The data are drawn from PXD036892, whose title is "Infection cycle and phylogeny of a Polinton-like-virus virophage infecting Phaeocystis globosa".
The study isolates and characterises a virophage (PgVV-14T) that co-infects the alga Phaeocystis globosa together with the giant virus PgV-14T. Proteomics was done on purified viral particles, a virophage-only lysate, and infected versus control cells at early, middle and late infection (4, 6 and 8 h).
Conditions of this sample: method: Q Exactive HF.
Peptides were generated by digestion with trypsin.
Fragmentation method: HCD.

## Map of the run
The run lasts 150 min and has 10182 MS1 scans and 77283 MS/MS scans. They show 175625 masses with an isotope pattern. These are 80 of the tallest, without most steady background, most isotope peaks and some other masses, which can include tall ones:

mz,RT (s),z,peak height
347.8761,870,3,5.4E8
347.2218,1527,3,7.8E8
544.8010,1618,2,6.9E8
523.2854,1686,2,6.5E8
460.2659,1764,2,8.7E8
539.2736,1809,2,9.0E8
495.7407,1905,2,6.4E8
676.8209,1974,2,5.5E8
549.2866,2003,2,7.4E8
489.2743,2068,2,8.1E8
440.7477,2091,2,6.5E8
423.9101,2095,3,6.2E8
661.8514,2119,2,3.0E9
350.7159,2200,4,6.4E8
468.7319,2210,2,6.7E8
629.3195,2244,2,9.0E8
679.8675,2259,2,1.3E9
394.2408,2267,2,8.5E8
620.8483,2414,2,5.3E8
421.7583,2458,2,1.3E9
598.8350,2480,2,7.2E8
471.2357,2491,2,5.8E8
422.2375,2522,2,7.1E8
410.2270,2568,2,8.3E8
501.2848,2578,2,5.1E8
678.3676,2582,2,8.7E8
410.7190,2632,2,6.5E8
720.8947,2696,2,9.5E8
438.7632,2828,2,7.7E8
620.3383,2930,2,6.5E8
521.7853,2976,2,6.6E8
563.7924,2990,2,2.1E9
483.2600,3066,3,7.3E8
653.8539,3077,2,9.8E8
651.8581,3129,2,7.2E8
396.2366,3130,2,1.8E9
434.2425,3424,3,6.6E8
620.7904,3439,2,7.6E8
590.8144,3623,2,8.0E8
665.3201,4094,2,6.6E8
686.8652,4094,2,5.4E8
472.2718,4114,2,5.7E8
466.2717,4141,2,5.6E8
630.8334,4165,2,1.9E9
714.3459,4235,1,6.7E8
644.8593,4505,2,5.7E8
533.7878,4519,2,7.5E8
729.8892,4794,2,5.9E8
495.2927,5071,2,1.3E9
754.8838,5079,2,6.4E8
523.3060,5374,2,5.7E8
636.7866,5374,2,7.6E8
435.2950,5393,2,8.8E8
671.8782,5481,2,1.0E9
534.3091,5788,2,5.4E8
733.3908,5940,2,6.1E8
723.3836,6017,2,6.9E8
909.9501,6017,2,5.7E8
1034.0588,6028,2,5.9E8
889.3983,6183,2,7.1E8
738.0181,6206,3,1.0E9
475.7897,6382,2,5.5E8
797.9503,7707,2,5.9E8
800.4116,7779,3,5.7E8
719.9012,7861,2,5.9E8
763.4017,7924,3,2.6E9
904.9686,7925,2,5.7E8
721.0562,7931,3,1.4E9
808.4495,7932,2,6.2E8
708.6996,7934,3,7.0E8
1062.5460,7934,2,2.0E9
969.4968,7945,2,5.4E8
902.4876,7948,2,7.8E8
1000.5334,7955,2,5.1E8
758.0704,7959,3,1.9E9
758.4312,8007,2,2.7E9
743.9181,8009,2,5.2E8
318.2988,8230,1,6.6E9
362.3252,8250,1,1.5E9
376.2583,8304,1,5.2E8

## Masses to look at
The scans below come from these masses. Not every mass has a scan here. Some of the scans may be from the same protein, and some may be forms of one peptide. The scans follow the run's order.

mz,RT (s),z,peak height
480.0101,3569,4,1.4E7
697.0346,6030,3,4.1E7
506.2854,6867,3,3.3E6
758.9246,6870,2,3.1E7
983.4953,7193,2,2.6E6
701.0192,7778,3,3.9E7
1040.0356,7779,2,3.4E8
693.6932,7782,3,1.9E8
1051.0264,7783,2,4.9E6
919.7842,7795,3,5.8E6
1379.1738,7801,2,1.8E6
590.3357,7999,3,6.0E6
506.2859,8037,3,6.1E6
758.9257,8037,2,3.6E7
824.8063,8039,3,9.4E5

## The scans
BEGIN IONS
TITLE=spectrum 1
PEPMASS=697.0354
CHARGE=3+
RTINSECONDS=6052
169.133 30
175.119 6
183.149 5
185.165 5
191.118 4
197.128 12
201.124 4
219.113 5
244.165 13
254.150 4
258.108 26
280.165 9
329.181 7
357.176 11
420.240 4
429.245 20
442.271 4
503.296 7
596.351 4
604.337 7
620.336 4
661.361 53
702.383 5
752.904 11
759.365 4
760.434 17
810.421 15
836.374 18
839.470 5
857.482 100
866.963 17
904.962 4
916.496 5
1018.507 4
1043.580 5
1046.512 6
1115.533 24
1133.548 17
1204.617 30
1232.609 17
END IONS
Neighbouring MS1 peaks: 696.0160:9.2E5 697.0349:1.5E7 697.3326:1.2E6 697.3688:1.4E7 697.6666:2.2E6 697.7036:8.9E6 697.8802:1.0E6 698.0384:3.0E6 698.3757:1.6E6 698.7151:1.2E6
Ion assignments: nothing assigned
ID: no peptide assigned

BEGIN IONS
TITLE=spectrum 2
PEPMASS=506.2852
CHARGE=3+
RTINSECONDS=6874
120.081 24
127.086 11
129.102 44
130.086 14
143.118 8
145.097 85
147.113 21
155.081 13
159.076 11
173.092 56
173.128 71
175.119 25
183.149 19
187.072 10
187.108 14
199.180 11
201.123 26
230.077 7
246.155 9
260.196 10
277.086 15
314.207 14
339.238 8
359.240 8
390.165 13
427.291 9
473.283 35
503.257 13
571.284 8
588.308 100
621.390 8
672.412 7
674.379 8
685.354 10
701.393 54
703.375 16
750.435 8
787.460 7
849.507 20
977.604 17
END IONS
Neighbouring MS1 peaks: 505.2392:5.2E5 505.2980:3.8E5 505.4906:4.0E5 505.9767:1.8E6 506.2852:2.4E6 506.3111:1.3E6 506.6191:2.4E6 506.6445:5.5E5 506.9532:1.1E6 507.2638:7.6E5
Ion assignments: [(175.12, "y1 +R"), (246.16, "y2 +A"), (359.24, "y3 +I"), (473.28, "y4 +N"), (588.31, "y5 +N[Deamidated]"), (701.39, "y6 +I"), (201.12, "b2 +TV"), (314.21, "b3 +L"), (427.29, "b4 +I"), (703.38, "b6 +M[Oxidation]E"), (571.28, "y5-NH3"), (685.35, "b6-H2O"), (173.13, "a2"), (230.08, "internal N[Deamidated]N"), (277.09, "internal M[Oxidation]E")]
ID: TVLIM[Oxidation]ELIN[Deamidated]NIAR
ID confidence: strong, 95%
Source protein: ATP synthase subunit beta, chloroplastic (atpB, R9ZU48, Phaeocystis globosa)

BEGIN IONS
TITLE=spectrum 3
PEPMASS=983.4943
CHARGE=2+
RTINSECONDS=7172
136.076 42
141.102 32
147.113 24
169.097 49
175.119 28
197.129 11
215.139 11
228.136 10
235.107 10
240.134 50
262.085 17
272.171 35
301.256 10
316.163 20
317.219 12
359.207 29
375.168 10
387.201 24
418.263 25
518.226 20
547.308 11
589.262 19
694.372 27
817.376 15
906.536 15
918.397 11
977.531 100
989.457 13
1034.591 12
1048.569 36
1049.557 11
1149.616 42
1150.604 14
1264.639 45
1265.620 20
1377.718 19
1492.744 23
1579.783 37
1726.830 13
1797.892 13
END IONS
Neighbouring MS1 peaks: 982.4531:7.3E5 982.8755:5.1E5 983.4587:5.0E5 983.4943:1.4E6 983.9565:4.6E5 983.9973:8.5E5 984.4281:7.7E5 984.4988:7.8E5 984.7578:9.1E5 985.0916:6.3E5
Ion assignments: [(147.11, "y1 +K"), (317.22, "y3 +GI"), (418.26, "y4 +T"), (547.31, "y5 +E"), (694.37, "y6 +F"), (977.53, "y9 +PSV"), (1048.57, "y10 +A"), (1149.62, "y11 +T"), (1264.64, "y12 +D"), (1377.72, "y13 +L"), (1492.74, "y14 +D"), (1579.78, "y15 +S"), (1726.83, "y16 +F"), (1797.89, "y17 +A"), (169.10, "b2 +AP"), (240.13, "b3 +A"), (387.20, "b4 +F"), (589.26, "b6 +SD"), (817.38, "b8 +LD"), (989.46, "b10 +TA"), (141.10, "a2"), (359.21, "a4"), (235.11, "internal FS"), (316.16, "internal PAF"), (518.23, "internal PAFSD")]
ID: APAFSDLDTAPSVFETGIK
ID confidence: very strong, 99%
Source protein: ATP synthase subunit beta, chloroplastic (atpB, R9ZU48, Phaeocystis globosa)

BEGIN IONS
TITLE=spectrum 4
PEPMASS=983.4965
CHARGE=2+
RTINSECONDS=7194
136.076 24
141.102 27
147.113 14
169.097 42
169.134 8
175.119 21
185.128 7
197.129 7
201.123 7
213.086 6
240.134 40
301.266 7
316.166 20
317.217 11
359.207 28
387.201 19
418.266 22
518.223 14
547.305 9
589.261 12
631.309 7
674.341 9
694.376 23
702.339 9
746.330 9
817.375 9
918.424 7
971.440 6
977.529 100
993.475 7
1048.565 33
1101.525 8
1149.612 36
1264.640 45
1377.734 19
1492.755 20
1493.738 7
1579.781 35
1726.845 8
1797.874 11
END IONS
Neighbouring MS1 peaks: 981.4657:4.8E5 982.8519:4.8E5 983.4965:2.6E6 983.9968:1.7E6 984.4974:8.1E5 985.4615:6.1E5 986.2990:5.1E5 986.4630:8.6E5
The same precursor as scan 3 and at about the same time. Shared peaks include scan 3's y10, y11, y12, y13, y14, y15, y16 and y17.
Ion assignments: [(147.11, "y1 +K"), (317.22, "y3 +GI"), (418.27, "y4 +T"), (547.31, "y5 +E"), (694.38, "y6 +F"), (977.53, "y9 +PSV"), (1048.57, "y10 +A"), (1149.61, "y11 +T"), (1264.64, "y12 +D"), (1377.73, "y13 +L"), (1492.76, "y14 +D"), (1579.78, "y15 +S"), (1726.85, "y16 +F"), (1797.87, "y17 +A"), (169.10, "b2 +AP"), (240.13, "b3 +A"), (387.20, "b4 +F"), (589.26, "b6 +SD"), (702.34, "b7 +L"), (817.38, "b8 +D"), (918.42, "b9 +T"), (971.44, "b10-H2O"), (141.10, "a2"), (359.21, "a4"), (316.17, "internal PAF"), (518.22, "internal PAFSD"), (631.31, "internal PAFSDL")]
ID: APAFSDLDTAPSVFETGIK
ID confidence: very strong, 99%
Source protein: ATP synthase subunit beta, chloroplastic (atpB, R9ZU48, Phaeocystis globosa)

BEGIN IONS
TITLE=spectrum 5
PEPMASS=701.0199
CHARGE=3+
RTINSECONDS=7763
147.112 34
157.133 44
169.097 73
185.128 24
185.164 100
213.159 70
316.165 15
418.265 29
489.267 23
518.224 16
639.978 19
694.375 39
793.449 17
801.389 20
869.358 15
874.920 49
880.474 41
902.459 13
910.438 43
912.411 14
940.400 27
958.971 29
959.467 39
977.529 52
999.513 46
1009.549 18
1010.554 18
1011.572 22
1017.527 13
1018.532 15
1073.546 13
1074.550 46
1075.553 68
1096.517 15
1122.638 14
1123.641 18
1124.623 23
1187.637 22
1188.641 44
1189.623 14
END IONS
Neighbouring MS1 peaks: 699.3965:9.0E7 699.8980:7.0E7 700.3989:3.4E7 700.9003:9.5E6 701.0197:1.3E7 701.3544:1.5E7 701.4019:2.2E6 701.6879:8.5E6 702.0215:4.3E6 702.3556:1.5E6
Against scan 4, the neutral mass is about 135.06 Da heavier. The peaks in common include that scan's y1, y4, y6 and y9.
Ion assignments: [(147.11, "y1 +K"), (418.27, "y4 +TGI"), (694.38, "y6 +FE"), (793.45, "y7 +V"), (880.47, "y8 +S"), (977.53, "y9 +P"), (489.27, "y9(2+)"), (801.39, "y15(2+)"), (874.92, "y16(2+) +F"), (910.44, "y17(2+) +A"), (958.97, "y18(2+) +P"), (185.13, "b2 +LA"), (157.13, "a2"), (316.17, "internal PAF"), (518.22, "internal PAFSD"), (959.47, "y18(2+) 13C")]
ID: LAPAFSDLDTAPSVFETGIK + a sodium ion in place of a proton (+21.982 Da) (site open)
ID confidence: strong, 90%
Source protein: ATP synthase subunit beta, chloroplastic (atpB, R9ZU48, Phaeocystis globosa)

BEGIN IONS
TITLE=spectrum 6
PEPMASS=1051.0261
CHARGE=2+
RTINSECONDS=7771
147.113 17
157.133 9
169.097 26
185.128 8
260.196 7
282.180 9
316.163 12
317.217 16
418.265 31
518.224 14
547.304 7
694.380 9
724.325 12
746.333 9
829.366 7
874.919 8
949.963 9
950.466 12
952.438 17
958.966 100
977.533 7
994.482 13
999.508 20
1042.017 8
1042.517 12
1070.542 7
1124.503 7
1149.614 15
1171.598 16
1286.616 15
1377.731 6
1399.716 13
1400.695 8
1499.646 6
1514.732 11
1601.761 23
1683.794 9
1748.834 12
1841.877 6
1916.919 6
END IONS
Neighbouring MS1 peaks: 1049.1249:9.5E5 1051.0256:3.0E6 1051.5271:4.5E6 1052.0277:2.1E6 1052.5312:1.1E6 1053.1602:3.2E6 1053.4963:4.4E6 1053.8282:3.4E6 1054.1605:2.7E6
Ion assignments: nothing assigned
ID: no confident match

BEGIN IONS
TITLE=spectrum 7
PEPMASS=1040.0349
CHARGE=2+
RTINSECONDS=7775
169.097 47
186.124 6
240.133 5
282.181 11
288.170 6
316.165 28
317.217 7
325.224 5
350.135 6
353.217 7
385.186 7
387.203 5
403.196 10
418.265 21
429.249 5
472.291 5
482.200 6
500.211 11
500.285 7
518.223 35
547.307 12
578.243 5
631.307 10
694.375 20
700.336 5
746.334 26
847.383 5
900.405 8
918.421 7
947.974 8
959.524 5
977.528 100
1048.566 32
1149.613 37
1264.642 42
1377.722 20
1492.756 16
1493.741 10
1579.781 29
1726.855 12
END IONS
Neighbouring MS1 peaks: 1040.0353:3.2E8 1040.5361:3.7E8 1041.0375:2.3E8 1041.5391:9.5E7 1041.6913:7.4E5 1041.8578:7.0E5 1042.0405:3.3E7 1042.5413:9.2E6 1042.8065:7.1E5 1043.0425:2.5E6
Relative to scan 5, this peptide measures about 21.98 Da lighter. Shared peaks include that scan's y4, y6 and y9. Moved by the same mass, divided by the ion's charge: that scan's y18(2+) to 947.97.
Ion assignments: [(317.22, "y3 +GIK"), (418.27, "y4 +T"), (547.31, "y5 +E"), (694.38, "y6 +F"), (977.53, "y9 +PSV"), (1048.57, "y10 +A"), (1149.61, "y11 +T"), (1264.64, "y12 +D"), (1377.72, "y13 +L"), (1492.76, "y14 +D"), (1579.78, "y15 +S"), (1726.86, "y16 +F"), (947.97, "y18(2+) +PA"), (282.18, "b3 +LAP"), (353.22, "b4 +A"), (500.29, "b5 +F"), (959.52, "y9-H2O"), (325.22, "a4"), (472.29, "a5"), (169.10, "internal AP"), (240.13, "internal APA"), (316.17, "internal PAF"), (350.14, "internal FSD"), (387.20, "internal APAF"), (403.20, "internal PAFS"), (518.22, "internal PAFSD"), (631.31, "internal PAFSDL")]
ID: LAPAFSDLDTAPSVFETGIK
ID confidence: very strong, 99%
Source protein: ATP synthase subunit beta, chloroplastic (atpB, R9ZU48, Phaeocystis globosa)

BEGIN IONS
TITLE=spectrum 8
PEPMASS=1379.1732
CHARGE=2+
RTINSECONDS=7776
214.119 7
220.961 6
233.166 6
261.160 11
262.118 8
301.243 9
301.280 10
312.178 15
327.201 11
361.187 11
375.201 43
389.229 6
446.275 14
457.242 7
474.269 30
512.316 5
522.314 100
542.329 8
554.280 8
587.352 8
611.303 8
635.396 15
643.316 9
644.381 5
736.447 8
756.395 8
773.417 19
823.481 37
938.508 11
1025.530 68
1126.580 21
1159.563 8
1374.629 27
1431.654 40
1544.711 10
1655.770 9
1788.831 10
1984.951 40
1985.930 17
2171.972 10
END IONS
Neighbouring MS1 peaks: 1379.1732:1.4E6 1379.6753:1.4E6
Ion assignments: [(312.18, "y2 +HR"), (522.31, "y4 +PI"), (635.40, "y5 +L"), (736.45, "y6 +T"), (823.48, "y7 +S"), (938.51, "y8 +D"), (1025.53, "y9 +S"), (1126.58, "y10 +T"), (1374.63, "y12 +PC[Trioxidation]"), (1431.65, "y13 +G"), (1544.71, "y14 +L"), (1788.83, "y16 +DE"), (1984.95, "y18 +PV"), (261.16, "b2 +IF"), (375.20, "b3 +N"), (474.27, "b4 +V"), (587.35, "b5 +L"), (644.38, "b6 +G"), (773.42, "b7 +E"), (1655.77, "y15-H2O"), (457.24, "b4-NH3"), (756.40, "b7-NH3"), (233.17, "a2"), (446.28, "a4"), (214.12, "internal NV"), (262.12, "internal FN"), (327.20, "internal NVL"), (361.19, "internal FNV"), (554.28, "internal PVDEL"), (611.30, "internal PVDELG")]
ID: IFNVLGEPVDELGPC[Trioxidation]TSDSTLPIHR
ID confidence: strong, 90%
Source protein: ATP synthase subunit beta, chloroplastic (atpB, R9ZU48, Phaeocystis globosa)

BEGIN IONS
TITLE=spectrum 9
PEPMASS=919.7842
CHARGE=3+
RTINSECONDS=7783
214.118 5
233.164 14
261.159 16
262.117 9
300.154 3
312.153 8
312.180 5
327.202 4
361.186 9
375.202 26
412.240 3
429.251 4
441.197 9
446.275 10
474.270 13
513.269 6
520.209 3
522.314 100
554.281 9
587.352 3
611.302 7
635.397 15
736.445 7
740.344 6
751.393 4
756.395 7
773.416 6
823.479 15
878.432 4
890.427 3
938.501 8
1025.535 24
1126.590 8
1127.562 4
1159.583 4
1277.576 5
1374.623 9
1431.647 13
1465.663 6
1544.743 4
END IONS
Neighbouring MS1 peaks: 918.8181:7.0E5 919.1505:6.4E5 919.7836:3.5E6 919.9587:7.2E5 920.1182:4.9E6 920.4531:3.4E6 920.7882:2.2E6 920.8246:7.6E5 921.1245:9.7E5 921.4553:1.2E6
The same neutral mass as scan 8, in a different charge state and at about the same time. Recurring here: that scan's y6, y7, y8, y9, y10, y12, y13 and y14.
Ion assignments: [(312.18, "y2 +HR"), (522.31, "y4 +PI"), (635.40, "y5 +L"), (736.45, "y6 +T"), (823.48, "y7 +S"), (412.24, "y7(2+)"), (938.50, "y8 +D"), (1025.54, "y9 +S"), (513.27, "y9(2+)"), (1126.59, "y10 +T"), (1277.58, "y11 +C[Trioxidation]"), (1374.62, "y12 +P"), (1431.65, "y13 +G"), (1544.74, "y14 +L"), (261.16, "b2 +IF"), (375.20, "b3 +N"), (474.27, "b4 +V"), (587.35, "b5 +L"), (773.42, "b7 +GE"), (756.40, "b7-NH3"), (233.16, "a2"), (446.28, "a4"), (214.12, "internal NV"), (262.12, "internal FN"), (300.15, "internal LGE"), (312.15, "internal PVD"), (327.20, "internal NVL"), (361.19, "internal FNV"), (441.20, "internal EPVD"), (554.28, "internal PVDEL"), (611.30, "internal PVDELG")]
ID: IFNVLGEPVDELGPC[Trioxidation]TSDSTLPIHR
ID confidence: strong, 90%
Source protein: ATP synthase subunit beta, chloroplastic (atpB, R9ZU48, Phaeocystis globosa)

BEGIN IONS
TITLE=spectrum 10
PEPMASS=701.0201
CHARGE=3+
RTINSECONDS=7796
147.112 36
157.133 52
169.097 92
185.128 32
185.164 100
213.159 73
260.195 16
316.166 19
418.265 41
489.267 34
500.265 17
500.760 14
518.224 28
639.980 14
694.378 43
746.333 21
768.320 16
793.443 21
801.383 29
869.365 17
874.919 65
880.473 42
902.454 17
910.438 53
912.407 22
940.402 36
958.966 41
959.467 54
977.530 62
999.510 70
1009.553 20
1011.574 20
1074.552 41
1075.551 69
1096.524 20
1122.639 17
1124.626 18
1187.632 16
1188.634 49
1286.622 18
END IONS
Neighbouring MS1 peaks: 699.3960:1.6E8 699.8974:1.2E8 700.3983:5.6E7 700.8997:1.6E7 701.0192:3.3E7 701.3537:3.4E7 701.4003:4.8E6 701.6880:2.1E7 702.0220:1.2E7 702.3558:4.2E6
Ion assignments: nothing assigned
ID: no confident match

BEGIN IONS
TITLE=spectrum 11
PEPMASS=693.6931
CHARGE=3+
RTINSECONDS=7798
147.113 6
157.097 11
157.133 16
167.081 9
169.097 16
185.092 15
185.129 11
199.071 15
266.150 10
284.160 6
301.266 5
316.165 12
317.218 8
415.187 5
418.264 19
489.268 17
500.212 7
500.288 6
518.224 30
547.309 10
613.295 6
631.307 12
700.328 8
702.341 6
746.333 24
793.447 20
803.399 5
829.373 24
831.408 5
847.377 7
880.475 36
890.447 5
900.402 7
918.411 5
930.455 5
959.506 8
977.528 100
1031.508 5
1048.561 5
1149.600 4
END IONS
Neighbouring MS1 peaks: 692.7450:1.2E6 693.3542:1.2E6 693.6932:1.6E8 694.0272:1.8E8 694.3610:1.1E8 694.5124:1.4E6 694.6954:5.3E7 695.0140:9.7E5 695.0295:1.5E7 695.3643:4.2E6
Same neutral mass as scan 7, in a different charge state and at about the same time. Recurring here: that scan's b5, y3, y4, y5, y9, y10 and y11.
Ion assignments: [(147.11, "y1 +K"), (317.22, "y3 +GI"), (418.26, "y4 +T"), (547.31, "y5 +E"), (793.45, "y7 +VF"), (880.48, "y8 +S"), (977.53, "y9 +P"), (489.27, "y9(2+)"), (1048.56, "y10 +A"), (1149.60, "y11 +T"), (185.13, "b2 +LA"), (500.29, "b5 +PAF"), (702.34, "b7 +SD"), (930.46, "b9 +LD"), (1031.51, "b10 +T"), (959.51, "y9-H2O"), (890.45, "y17-H2O(2+)"), (157.13, "a2"), (157.10, "internal PS-CO"), (167.08, "internal PS-H2O"), (169.10, "internal AP"), (185.09, "internal PS"), (266.15, "internal PSV-H2O"), (284.16, "internal PSV"), (316.17, "internal PAF"), (518.22, "internal PAFSD"), (631.31, "internal PAFSDL")]
ID: LAPAFSDLDTAPSVFETGIK
ID confidence: strong, 85%
Runners-up: LAPSFADLDTAPSVFETGIK [very weak, 15%]
The evidence is split between these peptides.
Source protein: ATP synthase subunit beta, chloroplastic (atpB, R9ZU48, Phaeocystis globosa)

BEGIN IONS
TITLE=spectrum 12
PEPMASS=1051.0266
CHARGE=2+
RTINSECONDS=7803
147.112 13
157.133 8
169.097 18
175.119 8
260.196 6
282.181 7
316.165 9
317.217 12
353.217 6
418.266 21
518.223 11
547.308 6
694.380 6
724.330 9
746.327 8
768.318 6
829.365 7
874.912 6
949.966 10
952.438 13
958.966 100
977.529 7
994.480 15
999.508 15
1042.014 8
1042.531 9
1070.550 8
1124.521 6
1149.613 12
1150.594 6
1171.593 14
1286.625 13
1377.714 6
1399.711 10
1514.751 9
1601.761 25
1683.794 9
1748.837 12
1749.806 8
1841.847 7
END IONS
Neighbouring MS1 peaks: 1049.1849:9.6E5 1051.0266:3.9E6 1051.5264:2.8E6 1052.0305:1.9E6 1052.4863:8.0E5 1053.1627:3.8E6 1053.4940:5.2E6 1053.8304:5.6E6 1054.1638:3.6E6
The same neutral mass as scan 5, at another charge. The peaks in common include that scan's y1, y4, y6, y9, y16(2+) and y18(2+).
Ion assignments: [(147.11, "y1 +K"), (260.20, "y2 +I"), (317.22, "y3 +G"), (418.27, "y4 +T"), (547.31, "y5 +E"), (694.38, "y6 +F"), (977.53, "y9 +PSV"), (1149.61, "y11 +TA"), (1286.63, "y12 +D[Cation:Na]"), (1399.71, "y13 +L"), (1514.75, "y14 +D"), (1601.76, "y15 +S"), (1748.84, "y16 +F"), (874.91, "y16(2+)"), (958.97, "y18(2+) +PA"), (994.48, "y19(2+) +A"), (282.18, "b3 +LAP"), (353.22, "b4 +A"), (952.44, "b9"), (1124.52, "b11 +TA"), (1683.79, "b16"), (1841.85, "b18 +TG"), (949.97, "y18-H2O(2+)"), (157.13, "a2"), (1042.01, "precursor-H2O(2+)"), (169.10, "internal AP"), (316.17, "internal PAF"), (518.22, "internal PAFSD")]
ID: LAPAFSDLDTAPSVFETGIK and a sodium ion in place of a proton (+21.982 Da), position not fixed by the fragments
ID confidence: strong, 90%
Source protein: ATP synthase subunit beta, chloroplastic (atpB, R9ZU48, Phaeocystis globosa)

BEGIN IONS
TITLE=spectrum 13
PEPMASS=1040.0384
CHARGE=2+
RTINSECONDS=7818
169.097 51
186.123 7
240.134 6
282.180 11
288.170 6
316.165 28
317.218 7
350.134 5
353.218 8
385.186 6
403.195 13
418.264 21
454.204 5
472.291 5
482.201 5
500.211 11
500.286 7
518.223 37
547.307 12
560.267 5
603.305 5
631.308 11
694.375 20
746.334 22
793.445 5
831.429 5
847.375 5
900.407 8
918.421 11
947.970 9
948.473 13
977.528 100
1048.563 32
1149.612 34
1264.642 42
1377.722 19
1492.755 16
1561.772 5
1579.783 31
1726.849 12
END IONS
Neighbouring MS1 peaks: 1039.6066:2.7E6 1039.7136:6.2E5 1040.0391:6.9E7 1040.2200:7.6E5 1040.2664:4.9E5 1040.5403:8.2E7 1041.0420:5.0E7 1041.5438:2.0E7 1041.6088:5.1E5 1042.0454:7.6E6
Same neutral mass as scan 11, in a different charge state and at about the same time. The peaks in common include scan 11's b5, y3, y4, y5, y7, y9, y10 and y11.
Ion assignments: [(317.22, "y3 +GIK"), (418.26, "y4 +T"), (547.31, "y5 +E"), (694.38, "y6 +F"), (793.45, "y7 +V"), (977.53, "y9 +PS"), (1048.56, "y10 +A"), (1149.61, "y11 +T"), (1264.64, "y12 +D"), (1377.72, "y13 +L"), (1492.76, "y14 +D"), (1579.78, "y15 +S"), (1726.85, "y16 +F"), (947.97, "y18(2+) +PA"), (282.18, "b3 +LAP"), (353.22, "b4 +A"), (500.29, "b5 +F"), (1561.77, "y15-H2O"), (472.29, "a5"), (169.10, "internal AP"), (240.13, "internal APA"), (316.17, "internal PAF"), (350.13, "internal FSD"), (403.20, "internal PAFS"), (518.22, "internal PAFSD"), (560.27, "internal PSVFE"), (631.31, "internal PAFSDL"), (948.47, "y18(2+) 13C")]
ID: LAPAFSDLDTAPSVFETGIK
ID confidence: very strong, 99%
Source protein: ATP synthase subunit beta, chloroplastic (atpB, R9ZU48, Phaeocystis globosa)

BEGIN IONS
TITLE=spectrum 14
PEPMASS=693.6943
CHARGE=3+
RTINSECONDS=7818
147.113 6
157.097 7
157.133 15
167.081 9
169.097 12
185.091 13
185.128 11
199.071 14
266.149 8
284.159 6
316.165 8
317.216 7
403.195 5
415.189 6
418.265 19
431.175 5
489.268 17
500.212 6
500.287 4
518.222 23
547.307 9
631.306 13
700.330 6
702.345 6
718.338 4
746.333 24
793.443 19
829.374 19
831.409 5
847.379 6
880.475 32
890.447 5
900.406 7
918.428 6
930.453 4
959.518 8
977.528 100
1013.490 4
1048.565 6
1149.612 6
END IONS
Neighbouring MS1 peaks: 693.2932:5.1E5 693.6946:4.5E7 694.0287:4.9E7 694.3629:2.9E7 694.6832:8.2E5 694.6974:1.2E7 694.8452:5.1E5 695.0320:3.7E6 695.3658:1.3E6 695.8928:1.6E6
The same neutral mass as scan 13, in a different charge state and at about the same time. Shared peaks include scan 13's b5, y3, y4, y5, y7, y9, y10 and y11.
Ion assignments: [(147.11, "y1 +K"), (317.22, "y3 +GI"), (418.27, "y4 +T"), (547.31, "y5 +E"), (793.44, "y7 +VF"), (880.48, "y8 +S"), (977.53, "y9 +P"), (489.27, "y9(2+)"), (1048.57, "y10 +A"), (1149.61, "y11 +T"), (185.13, "b2 +LA"), (500.29, "b5 +PAF"), (702.35, "b7 +SD"), (930.45, "b9 +LD"), (959.52, "y9-H2O"), (890.45, "y17-H2O(2+)"), (1013.49, "b10-H2O"), (157.13, "a2"), (157.10, "internal PS-CO"), (167.08, "internal PS-H2O"), (169.10, "internal AP"), (185.09, "internal PS"), (266.15, "internal PSV-H2O"), (284.16, "internal PSV"), (316.17, "internal PAF"), (403.20, "internal PAFS"), (431.18, "internal SDLD"), (518.22, "internal PAFSD"), (631.31, "internal PAFSDL")]
ID: LAPAFSDLDTAPSVFETGIK
ID confidence: strong, 85%
Runners-up: LAPSFADLDTAPSVFETGIK [very weak, 10%]
The evidence is split between these peptides.
Source protein: ATP synthase subunit beta, chloroplastic (atpB, R9ZU48, Phaeocystis globosa)

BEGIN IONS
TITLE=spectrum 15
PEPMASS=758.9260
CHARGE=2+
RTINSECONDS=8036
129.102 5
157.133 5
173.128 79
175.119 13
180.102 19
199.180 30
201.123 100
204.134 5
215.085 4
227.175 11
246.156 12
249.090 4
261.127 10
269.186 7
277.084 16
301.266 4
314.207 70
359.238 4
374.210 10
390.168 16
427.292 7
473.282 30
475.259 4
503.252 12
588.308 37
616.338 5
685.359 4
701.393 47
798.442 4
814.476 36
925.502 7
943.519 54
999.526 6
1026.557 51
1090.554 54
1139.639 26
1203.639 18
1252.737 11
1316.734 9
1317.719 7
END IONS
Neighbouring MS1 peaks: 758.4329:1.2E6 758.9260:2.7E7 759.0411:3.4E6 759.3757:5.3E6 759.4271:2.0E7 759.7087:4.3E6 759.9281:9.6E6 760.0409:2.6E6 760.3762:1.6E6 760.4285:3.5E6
Same neutral mass as scan 2, in a different charge state, but 19 min later. Recurring here: that scan's b3, b4, y1, y2, y3, y4, y5 and y6.
Ion assignments: [(175.12, "y1 +R"), (246.16, "y2 +A"), (359.24, "y3 +I"), (473.28, "y4 +N"), (588.31, "y5 +N[Deamidated]"), (701.39, "y6 +I"), (814.48, "y7 +L"), (943.52, "y8 +E"), (1090.55, "y9 +M[Oxidation]"), (1203.64, "y10 +I"), (1316.73, "y11 +L"), (201.12, "b2 +TV"), (314.21, "b3 +L"), (427.29, "b4 +I"), (925.50, "y8-H2O"), (1139.64, "y10-CH4SO"), (685.36, "b6-H2O"), (798.44, "b7-H2O"), (1026.56, "b9-H2O"), (173.13, "a2"), (199.18, "internal LI-CO"), (227.18, "internal LI"), (249.09, "internal M[Oxidation]E-CO"), (261.13, "internal IM[Oxidation]"), (277.08, "internal M[Oxidation]E"), (374.21, "internal LIM[Oxidation]"), (390.17, "internal IM[Oxidation]E"), (503.25, "internal LIM[Oxidation]E")]
ID: TVLIM[Oxidation]ELIN[Deamidated]NIAR
ID confidence: very strong, 98%
Source protein: ATP synthase subunit beta, chloroplastic (atpB, R9ZU48, Phaeocystis globosa)

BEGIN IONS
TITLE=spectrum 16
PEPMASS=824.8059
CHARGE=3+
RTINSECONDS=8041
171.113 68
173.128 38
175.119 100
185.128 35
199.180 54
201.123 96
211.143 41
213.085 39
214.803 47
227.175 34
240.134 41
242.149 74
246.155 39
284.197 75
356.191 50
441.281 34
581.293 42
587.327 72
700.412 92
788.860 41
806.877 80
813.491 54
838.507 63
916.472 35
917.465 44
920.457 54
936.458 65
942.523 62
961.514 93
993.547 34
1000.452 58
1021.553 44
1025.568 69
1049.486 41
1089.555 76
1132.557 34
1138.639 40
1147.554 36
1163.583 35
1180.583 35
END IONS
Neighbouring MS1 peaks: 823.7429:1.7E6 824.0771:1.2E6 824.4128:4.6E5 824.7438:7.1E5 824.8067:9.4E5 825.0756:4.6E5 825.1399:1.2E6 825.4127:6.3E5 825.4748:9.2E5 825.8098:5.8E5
Ion assignments: [(175.12, "y1 +R"), (246.16, "y2 +A"), (587.33, "y5 +NNI"), (700.41, "y6 +I"), (813.49, "y7 +L"), (942.52, "y8 +E"), (1089.56, "y9 +M[Oxidation]"), (171.11, "b2 +IG"), (284.20, "b3 +L"), (1025.57, "y9-CH4SO")]
ID: IGLFGGAGVGKTVLIM[Oxidation]ELINNIAR
ID confidence: strong, 90%
Source protein: ATP synthase subunit beta, chloroplastic (atpB, R9ZU48, Phaeocystis globosa)

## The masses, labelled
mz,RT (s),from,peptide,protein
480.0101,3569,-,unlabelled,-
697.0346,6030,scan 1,unlabelled,-
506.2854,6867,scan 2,TVLIM[Oxidation]ELIN[Deamidated]NIAR,atpB
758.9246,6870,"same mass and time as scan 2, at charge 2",TVLIM[Oxidation]ELIN[Deamidated]NIAR,atpB
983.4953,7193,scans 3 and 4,APAFSDLDTAPSVFETGIK,atpB
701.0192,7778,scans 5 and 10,"LAPAFSDLDTAPSVFETGIK, carrying a sodium ion in place of a proton (+21.982 Da) at an undetermined site",atpB
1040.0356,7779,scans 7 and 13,LAPAFSDLDTAPSVFETGIK,atpB
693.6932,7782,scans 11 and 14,LAPAFSDLDTAPSVFETGIK,atpB
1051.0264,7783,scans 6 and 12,"LAPAFSDLDTAPSVFETGIK and a sodium ion in place of a proton (+21.982 Da), position not fixed by the fragments",atpB
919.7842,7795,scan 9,IFNVLGEPVDELGPC[Trioxidation]TSDSTLPIHR,atpB
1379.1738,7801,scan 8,IFNVLGEPVDELGPC[Trioxidation]TSDSTLPIHR,atpB
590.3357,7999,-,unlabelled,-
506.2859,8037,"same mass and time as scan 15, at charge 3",TVLIM[Oxidation]ELIN[Deamidated]NIAR,atpB
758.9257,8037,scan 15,TVLIM[Oxidation]ELIN[Deamidated]NIAR,atpB
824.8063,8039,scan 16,IGLFGGAGVGKTVLIM[Oxidation]ELINNIAR,atpB

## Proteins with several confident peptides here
- Scans 2, 3, 4, 5, 7, 8, 9, 11, 12, 13, 14, 15 and 16: 5 peptides of ATP synthase subunit beta, chloroplastic (atpB, R9ZU48, Phaeocystis globosa). These scans cover residues 93-137 and 151-174 of its 474 residues.